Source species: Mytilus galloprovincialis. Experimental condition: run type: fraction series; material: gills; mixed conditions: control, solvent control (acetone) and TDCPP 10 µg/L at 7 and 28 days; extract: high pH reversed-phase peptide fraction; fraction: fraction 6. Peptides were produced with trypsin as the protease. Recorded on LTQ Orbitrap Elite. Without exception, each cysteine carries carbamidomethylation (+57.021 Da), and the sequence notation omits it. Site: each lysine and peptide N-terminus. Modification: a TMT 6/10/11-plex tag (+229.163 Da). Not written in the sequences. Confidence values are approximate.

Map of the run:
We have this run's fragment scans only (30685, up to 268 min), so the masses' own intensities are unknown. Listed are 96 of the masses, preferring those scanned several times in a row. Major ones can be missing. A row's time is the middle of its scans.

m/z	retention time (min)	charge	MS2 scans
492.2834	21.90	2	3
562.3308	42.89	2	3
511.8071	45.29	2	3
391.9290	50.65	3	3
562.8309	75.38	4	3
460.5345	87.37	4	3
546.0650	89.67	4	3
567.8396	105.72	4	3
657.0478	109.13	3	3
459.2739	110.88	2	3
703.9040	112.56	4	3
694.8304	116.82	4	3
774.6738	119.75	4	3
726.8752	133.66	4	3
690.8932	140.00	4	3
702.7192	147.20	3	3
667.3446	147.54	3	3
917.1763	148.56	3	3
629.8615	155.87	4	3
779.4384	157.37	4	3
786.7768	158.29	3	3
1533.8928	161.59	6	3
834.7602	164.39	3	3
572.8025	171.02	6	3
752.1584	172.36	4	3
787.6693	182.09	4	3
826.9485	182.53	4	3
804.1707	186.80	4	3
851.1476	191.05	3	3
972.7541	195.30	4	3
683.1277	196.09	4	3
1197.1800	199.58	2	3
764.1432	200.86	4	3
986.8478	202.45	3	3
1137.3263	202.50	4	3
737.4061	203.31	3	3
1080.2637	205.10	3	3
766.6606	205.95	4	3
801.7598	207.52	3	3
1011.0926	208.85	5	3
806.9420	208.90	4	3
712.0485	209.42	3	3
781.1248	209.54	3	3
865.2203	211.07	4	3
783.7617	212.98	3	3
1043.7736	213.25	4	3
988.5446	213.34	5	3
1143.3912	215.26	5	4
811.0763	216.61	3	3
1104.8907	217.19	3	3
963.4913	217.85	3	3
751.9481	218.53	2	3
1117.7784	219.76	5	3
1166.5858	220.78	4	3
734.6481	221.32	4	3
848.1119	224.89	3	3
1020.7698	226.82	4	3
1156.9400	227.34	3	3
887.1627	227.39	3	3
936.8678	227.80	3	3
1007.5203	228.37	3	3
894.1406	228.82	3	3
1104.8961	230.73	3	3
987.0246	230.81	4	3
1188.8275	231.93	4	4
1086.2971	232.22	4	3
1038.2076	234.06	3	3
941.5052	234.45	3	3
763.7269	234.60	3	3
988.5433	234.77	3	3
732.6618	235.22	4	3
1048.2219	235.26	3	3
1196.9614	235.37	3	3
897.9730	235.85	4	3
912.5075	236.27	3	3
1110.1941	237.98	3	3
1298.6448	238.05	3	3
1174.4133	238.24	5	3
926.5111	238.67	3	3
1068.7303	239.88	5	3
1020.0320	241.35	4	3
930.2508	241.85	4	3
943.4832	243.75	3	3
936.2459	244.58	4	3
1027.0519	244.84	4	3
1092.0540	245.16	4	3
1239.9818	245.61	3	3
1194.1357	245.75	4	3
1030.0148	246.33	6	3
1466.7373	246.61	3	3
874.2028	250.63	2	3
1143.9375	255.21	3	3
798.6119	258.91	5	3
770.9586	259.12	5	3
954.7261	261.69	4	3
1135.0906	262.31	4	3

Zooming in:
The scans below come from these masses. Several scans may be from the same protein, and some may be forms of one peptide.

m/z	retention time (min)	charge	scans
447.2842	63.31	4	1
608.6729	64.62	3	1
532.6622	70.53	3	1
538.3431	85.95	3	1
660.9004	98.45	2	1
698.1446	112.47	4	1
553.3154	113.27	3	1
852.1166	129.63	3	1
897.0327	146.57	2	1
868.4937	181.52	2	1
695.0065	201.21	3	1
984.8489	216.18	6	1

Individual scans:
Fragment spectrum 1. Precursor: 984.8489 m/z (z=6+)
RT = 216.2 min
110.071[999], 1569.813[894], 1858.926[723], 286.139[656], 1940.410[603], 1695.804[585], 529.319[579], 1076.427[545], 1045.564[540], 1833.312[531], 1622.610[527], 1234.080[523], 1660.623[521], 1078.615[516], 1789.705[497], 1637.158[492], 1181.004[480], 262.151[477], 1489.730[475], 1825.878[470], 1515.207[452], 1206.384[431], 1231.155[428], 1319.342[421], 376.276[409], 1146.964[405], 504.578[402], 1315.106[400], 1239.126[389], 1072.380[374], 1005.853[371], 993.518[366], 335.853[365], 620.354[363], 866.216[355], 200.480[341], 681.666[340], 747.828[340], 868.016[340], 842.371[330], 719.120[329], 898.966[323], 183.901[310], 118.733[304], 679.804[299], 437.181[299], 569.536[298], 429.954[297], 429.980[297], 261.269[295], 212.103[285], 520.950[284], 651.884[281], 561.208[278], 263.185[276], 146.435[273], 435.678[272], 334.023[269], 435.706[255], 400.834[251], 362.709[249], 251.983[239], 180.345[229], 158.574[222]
Annotated peaks: none
Best match: none found

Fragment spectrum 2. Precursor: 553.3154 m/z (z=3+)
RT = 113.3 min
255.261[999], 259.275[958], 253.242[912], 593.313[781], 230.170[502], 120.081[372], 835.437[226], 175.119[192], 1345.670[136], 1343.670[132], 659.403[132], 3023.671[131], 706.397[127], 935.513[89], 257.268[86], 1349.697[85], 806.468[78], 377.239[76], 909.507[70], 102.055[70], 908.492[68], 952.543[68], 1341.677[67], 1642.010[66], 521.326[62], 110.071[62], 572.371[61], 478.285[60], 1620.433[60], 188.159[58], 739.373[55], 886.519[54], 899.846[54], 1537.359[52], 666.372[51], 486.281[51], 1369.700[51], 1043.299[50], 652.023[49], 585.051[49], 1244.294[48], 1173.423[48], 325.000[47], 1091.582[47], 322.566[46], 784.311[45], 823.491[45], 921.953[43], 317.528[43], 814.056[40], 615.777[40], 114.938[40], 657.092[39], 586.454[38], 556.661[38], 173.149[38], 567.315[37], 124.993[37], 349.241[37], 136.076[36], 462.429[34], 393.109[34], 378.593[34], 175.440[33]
Annotated peaks: [(102.06, "Imm-E"), (120.08, "Imm-F"), (175.12, "y1+"), (230.17, "cleaved tag"), (349.24, "a1+"), (377.24, "b1+"), (478.29, "b2+"), (572.37, "y3-NH3+"), (593.31, "b3+"), (659.40, "y4-NH3+"), (706.40, "b4+"), (806.47, "y5-NH3+"), (823.49, "y5+"), (835.44, "b5+"), (935.51, "y6-NH3+"), (952.54, "y6+")]
Best match: FTDIEFSGKR
Match probability: 0.99

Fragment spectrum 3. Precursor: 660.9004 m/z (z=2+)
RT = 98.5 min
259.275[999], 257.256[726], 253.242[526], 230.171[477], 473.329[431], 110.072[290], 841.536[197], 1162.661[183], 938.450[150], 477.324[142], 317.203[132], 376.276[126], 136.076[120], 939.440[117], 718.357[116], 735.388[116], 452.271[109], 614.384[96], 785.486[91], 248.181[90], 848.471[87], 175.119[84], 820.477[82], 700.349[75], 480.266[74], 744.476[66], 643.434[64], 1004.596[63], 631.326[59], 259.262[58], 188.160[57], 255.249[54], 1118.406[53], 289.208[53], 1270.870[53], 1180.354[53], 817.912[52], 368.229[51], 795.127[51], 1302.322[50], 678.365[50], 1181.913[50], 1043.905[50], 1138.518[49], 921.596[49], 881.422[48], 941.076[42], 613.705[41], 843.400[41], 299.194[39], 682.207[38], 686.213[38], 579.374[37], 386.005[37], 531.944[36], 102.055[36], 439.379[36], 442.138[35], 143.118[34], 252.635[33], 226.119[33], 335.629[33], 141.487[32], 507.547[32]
Annotated peaks: [(136.08, "Imm-Y"), (230.17, "cleaved tag"), (289.21, "a1+"), (317.20, "b1+"), (376.28, "y1+"), (452.27, "a2+"), (473.33, "y2+"), (480.27, "b2+"), (643.43, "y4+"), (678.37, "b4+"), (735.39, "b5+"), (744.48, "y5+"), (820.48, "a6+"), (841.54, "y6+"), (848.47, "b6+"), (1004.60, "y7+")]
Best match: SYPTGLPK
Match probability: 0.99

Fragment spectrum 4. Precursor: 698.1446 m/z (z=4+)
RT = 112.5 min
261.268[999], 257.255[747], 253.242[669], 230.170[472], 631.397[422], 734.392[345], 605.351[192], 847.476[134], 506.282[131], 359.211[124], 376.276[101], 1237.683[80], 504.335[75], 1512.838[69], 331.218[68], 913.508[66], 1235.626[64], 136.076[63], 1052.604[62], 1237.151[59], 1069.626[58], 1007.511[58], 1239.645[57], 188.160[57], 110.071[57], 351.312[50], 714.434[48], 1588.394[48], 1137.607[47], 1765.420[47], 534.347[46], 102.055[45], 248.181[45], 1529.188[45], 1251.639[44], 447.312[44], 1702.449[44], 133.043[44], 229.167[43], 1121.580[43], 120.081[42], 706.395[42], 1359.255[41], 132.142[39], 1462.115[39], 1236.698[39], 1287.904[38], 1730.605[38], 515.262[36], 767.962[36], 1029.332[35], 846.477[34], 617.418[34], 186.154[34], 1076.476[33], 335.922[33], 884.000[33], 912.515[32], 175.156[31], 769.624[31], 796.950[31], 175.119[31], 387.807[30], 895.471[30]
Annotated peaks: [(102.06, "Imm-E"), (120.08, "Imm-F"), (133.04, "Imm-C(cam)"), (230.17, "cleaved tag"), (331.22, "a1+"), (359.21, "b1+"), (376.28, "y1+"), (447.31, "y2+"), (506.28, "b2+"), (534.35, "y3+"), (605.35, "b3+"), (631.40, "y4+"), (706.40, "a4+"), (714.43, "int. LNKE"), (734.39, "b4+"), (847.48, "b5+"), (1007.51, "b6+"), (1052.60, "y8-NH3+"), (1069.63, "y8+")]
Best match: EFVELCLNKEPANRPSAK
Match probability: 0.99

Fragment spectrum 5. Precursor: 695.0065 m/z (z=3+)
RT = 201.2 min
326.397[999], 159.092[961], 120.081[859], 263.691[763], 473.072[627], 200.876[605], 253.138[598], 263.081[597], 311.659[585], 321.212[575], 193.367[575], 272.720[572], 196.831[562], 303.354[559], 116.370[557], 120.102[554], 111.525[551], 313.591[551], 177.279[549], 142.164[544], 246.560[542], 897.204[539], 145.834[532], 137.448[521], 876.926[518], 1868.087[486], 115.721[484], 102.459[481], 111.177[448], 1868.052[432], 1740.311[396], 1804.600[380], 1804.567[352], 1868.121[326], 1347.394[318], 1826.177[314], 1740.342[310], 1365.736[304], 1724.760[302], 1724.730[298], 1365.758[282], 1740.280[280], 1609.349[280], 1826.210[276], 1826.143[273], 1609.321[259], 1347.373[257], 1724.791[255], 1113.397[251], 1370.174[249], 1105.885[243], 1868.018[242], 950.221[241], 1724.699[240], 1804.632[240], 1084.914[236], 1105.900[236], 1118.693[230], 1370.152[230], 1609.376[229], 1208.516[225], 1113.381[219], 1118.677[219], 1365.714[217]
Annotated peaks: none
Best match: no reliable match

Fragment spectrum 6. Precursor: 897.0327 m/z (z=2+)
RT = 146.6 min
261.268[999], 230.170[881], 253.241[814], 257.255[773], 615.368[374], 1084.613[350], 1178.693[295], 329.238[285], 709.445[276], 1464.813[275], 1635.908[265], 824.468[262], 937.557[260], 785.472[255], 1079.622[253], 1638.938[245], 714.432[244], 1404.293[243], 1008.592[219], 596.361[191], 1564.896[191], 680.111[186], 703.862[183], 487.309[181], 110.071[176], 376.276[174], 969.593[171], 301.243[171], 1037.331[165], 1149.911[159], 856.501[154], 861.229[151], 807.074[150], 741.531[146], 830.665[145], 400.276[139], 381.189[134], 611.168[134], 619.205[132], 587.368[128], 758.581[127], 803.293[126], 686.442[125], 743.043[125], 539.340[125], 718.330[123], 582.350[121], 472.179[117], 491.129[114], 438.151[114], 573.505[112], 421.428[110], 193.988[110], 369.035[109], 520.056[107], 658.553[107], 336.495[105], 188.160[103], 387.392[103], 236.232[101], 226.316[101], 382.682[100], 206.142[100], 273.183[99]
Annotated peaks: [(230.17, "cleaved tag"), (301.24, "a1+"), (329.24, "b1+"), (376.28, "y1+"), (400.28, "b2+"), (487.31, "b3+"), (539.34, "y2+"), (587.37, "a4+"), (596.36, "y3+"), (615.37, "b4+"), (686.44, "a5+"), (709.45, "y4+"), (714.43, "b5+"), (785.47, "b6+"), (824.47, "y5+"), (856.50, "b7+"), (937.56, "y6+"), (969.59, "b8+"), (1008.59, "y7+"), (1079.62, "y8+"), (1084.61, "b9+"), (1178.69, "y9+"), (1464.81, "y12+")]
Best match: VASQVAALDIGYK
Match probability: 0.99

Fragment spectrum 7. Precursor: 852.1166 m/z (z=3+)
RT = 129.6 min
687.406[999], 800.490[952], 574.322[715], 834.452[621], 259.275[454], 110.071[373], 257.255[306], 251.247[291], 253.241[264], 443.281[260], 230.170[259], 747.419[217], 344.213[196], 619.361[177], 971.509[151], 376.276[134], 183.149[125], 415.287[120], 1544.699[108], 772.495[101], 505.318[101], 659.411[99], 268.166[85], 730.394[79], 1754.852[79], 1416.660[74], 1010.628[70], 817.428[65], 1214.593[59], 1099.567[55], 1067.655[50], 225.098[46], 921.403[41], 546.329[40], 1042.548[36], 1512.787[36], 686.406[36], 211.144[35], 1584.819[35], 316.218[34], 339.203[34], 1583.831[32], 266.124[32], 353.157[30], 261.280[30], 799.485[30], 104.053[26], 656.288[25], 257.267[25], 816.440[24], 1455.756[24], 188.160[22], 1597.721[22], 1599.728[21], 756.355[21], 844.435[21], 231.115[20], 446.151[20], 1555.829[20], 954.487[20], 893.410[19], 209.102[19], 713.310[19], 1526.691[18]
Annotated peaks: [(104.05, "Imm-M"), (110.07, "Imm-H"), (183.15, "int. LP-CO"), (209.10, "int. AH"), (211.14, "int. LP"), (225.10, "int. HS"), (230.17, "cleaved tag"), (231.12, "int. VM"), (266.12, "int. GAH"), (268.17, "int. PIG"), (316.22, "a1+"), (339.20, "int. PIGA"), (344.21, "b1+"), (353.16, "int. HSQ"), (376.28, "y1+"), (415.29, "a2+"), (443.28, "b2+"), (505.32, "y2+"), (546.33, "a3+"), (574.32, "b3+"), (619.36, "y3+"), (659.41, "a4+"), (687.41, "b4+"), (730.39, "y4-NH3+"), (747.42, "y4+"), (772.50, "a5+"), (800.49, "b5+"), (816.44, "y5-H2O+"), (817.43, "y5-NH3+"), (834.45, "y5+"), (954.49, "y6-NH3+"), (971.51, "y6+"), (1010.63, "b7+"), (1042.55, "y7+"), (1067.66, "b8+"), (1099.57, "y8+"), (1214.59, "y9+"), (1416.66, "y11+"), (1512.79, "b13+"), (1526.69, "y13-H2O+"), (1555.83, "a14+"), (1583.83, "b14+"), (1754.85, "y15+")]
Best match: NVMLLPIGASDDGAHSQNEK
Match probability: 0.99

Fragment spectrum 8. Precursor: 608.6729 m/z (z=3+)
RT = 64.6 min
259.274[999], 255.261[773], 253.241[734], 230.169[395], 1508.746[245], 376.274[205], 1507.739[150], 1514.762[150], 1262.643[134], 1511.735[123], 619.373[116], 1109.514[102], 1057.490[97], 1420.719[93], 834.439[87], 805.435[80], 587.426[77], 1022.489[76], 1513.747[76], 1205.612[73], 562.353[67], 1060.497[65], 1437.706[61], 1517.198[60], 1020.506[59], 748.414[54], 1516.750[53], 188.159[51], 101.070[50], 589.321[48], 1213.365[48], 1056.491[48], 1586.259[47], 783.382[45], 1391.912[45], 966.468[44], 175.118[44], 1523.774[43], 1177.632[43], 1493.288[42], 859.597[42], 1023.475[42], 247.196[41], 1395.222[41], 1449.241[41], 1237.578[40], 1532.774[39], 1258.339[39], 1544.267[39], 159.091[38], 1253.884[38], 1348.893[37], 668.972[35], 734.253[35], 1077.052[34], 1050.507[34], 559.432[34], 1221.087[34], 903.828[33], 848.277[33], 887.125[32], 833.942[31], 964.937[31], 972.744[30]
Annotated peaks: [(101.07, "Imm-Q"), (159.09, "Imm-W"), (230.17, "cleaved tag"), (376.27, "y1+"), (559.43, "a1+"), (562.35, "y2+"), (587.43, "b1+"), (619.37, "y3+"), (748.41, "y4+"), (805.44, "y5+"), (1022.49, "y7+"), (1109.51, "y8+"), (1237.58, "y9+"), (1262.64, "b8+")]
Best match: KQSGCGEGWK
Match probability: 0.99

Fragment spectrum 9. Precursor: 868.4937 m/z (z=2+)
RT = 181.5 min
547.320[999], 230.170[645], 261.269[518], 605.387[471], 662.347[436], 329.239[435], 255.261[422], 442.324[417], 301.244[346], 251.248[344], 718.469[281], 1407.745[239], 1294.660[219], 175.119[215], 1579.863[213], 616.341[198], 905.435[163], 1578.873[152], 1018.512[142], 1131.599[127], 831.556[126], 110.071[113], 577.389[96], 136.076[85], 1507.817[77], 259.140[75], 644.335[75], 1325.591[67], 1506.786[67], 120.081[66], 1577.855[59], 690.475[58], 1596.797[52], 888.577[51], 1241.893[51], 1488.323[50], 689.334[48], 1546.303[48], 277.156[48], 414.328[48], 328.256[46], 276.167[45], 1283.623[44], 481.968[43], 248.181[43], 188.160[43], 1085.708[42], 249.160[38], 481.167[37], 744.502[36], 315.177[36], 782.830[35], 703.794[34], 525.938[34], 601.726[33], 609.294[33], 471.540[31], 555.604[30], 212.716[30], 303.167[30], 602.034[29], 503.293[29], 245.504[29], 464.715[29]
Annotated peaks: [(136.08, "Imm-Y"), (175.12, "y1+"), (230.17, "cleaved tag"), (249.16, "int. LY-CO"), (259.14, "y2-NH3+"), (276.17, "y2+"), (277.16, "int. LY"), (301.24, "a1+"), (329.24, "b1+"), (414.33, "a2+"), (442.32, "b2+"), (547.32, "y5+"), (577.39, "a3+"), (605.39, "b3+"), (644.34, "y6-H2O+"), (662.35, "y6+"), (690.48, "a4+"), (718.47, "b4+"), (831.56, "b5+"), (888.58, "b6+"), (905.44, "y9+"), (1018.51, "y10+"), (1131.60, "y11+"), (1294.66, "y12+"), (1407.75, "y13+")]
Best match: VLYLLGADN(+0.98)GTITR
Match probability: 0.99

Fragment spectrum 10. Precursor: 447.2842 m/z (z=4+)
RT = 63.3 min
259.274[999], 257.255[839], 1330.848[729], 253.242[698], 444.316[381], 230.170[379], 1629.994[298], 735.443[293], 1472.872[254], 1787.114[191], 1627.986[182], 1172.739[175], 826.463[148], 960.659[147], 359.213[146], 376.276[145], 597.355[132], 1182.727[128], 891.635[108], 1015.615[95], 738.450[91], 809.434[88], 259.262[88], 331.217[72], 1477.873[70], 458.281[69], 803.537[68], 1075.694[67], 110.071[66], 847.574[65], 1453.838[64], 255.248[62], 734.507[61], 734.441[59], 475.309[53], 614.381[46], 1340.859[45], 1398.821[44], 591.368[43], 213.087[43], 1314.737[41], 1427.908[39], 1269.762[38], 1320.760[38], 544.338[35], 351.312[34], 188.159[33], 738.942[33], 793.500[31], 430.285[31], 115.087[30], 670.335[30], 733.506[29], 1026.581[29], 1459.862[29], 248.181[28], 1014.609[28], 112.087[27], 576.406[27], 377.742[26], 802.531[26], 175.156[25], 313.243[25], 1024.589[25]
Annotated peaks: [(112.09, "Imm-R-NH3"), (230.17, "cleaved tag"), (331.22, "a1+"), (359.21, "b1+"), (376.28, "y1+"), (430.29, "a2+"), (458.28, "b2+"), (597.36, "b3-NH3+"), (614.38, "b3+"), (809.43, "b5-NH3+"), (826.46, "b5+"), (847.57, "y3+"), (960.66, "y4+"), (1075.69, "y5+"), (1172.74, "y6+"), (1427.91, "y8+")]
Best match: EVRPDLNKK
Match probability: 0.99

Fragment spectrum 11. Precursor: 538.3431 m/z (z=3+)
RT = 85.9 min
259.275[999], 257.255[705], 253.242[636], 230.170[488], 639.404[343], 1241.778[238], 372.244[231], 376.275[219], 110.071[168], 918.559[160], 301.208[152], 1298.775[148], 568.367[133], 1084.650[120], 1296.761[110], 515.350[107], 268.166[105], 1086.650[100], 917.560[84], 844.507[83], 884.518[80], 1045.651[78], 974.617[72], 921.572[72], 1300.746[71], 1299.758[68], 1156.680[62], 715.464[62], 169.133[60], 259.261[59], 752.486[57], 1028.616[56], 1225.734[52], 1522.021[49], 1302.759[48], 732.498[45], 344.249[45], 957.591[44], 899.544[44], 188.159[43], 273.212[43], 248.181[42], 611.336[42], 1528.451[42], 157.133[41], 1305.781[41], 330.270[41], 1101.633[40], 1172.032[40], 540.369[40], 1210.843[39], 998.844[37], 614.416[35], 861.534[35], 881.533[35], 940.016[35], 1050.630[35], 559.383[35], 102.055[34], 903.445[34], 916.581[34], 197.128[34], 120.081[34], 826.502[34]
Annotated peaks: [(102.06, "Imm-E"), (230.17, "cleaved tag"), (268.17, "int. APV"), (273.21, "a1+"), (301.21, "b1+"), (344.25, "a2+"), (372.24, "b2+"), (376.28, "y1+"), (515.35, "y2-NH3+"), (540.37, "a4+"), (568.37, "b4+"), (611.34, "int. PVAIET"), (614.42, "y3-NH3+"), (639.40, "b5+"), (715.46, "y4-NH3+"), (732.50, "y4+"), (752.49, "b6+"), (844.51, "y5-NH3+"), (861.53, "y5+"), (881.53, "b7+"), (957.59, "y6-NH3+"), (974.62, "y6+"), (1045.65, "y7+"), (1241.78, "y9+")]
Best match: AAPVAIETVRK
Match probability: 0.99

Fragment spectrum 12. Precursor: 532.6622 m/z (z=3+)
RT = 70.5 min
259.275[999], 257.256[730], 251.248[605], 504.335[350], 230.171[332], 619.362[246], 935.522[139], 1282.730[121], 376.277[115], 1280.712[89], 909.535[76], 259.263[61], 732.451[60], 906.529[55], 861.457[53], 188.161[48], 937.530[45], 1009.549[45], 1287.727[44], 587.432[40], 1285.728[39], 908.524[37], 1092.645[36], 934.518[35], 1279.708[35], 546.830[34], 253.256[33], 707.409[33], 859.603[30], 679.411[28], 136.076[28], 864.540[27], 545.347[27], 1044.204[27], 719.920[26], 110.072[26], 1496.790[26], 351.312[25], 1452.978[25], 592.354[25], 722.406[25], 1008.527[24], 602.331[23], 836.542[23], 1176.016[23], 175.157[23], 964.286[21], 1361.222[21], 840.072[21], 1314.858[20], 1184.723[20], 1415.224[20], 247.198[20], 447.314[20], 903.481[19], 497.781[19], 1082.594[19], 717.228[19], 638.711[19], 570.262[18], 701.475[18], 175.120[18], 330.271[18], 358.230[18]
Annotated peaks: [(136.08, "Imm-Y"), (230.17, "cleaved tag"), (376.28, "y1+"), (447.31, "y2+"), (504.34, "y3+"), (546.83, "b5++"), (587.43, "b1+"), (602.33, "y4-NH3+"), (619.36, "y4+"), (701.48, "b2+"), (732.45, "y5+"), (836.54, "a3+"), (864.54, "b3+"), (1009.55, "y7+"), (1092.65, "b5+")]
Best match: KNYIN(+0.98)GAK
Match probability: 0.99

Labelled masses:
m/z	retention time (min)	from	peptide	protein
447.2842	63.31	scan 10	EVRPDLNKK	TATA box-binding protein-associated factor RNA polymerase I subunit A (A0A8B6FTV0)
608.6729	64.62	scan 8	KQSGCGEGWK	NADH-ubiquinone oxidoreductase 75 kDa subunit, mitochondrial (A0A8B6H6W6)
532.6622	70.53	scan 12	KNYIN(+0.98)GAK	Cytosolic nonspecific dipeptidase (A0A8B6GU63)
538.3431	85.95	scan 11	AAPVAIETVRK	TATA box-binding protein-associated factor RNA polymerase I subunit A (A0A8B6FTV0)
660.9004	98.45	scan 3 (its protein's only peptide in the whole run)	SYPTGLPK	Polypeptide N-acetylgalactosaminyltransferase (A0A8B6DIB2) (rests on one peptide)
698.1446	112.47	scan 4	EFVELCLNKEPANRPSAK	non-specific serine/threonine protein kinase (A0A8B6E8L2)
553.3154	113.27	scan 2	FTDIEFSGKR	NADH-ubiquinone oxidoreductase 75 kDa subunit, mitochondrial (A0A8B6H6W6)
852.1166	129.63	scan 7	NVMLLPIGASDDGAHSQNEK	Cytosolic nonspecific dipeptidase (A0A8B6GU63)
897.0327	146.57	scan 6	VASQVAALDIGYK	NADH-ubiquinone oxidoreductase 75 kDa subunit, mitochondrial (A0A8B6H6W6)
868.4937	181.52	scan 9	VLYLLGADN(+0.98)GTITR	NADH-ubiquinone oxidoreductase 75 kDa subunit, mitochondrial (A0A8B6H6W6)
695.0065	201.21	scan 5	unlabelled	-
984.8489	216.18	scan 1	unlabelled	-

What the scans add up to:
- Scans 2, 6, 8 and 9: 4 peptides of NADH-ubiquinone oxidoreductase 75 kDa subunit, mitochondrial (MGAL_10B061494, A0A8B6H6W6). These scans cover residues 243-252, 596-605, 613-625 and 638-651 of its 816 residues.
- Scans 7 and 12: 2 peptides of Cytosolic nonspecific dipeptidase (MGAL_10B057153, A0A8B6GU63). These scans cover residues 119-138 and 142-149 of its 162 residues.
- Scans 10 and 11: 2 peptides of TATA box-binding protein-associated factor RNA polymerase I subunit A (MGAL_10B002112, A0A8B6FTV0). These scans cover residues 18-26 and 136-146 of its 396 residues.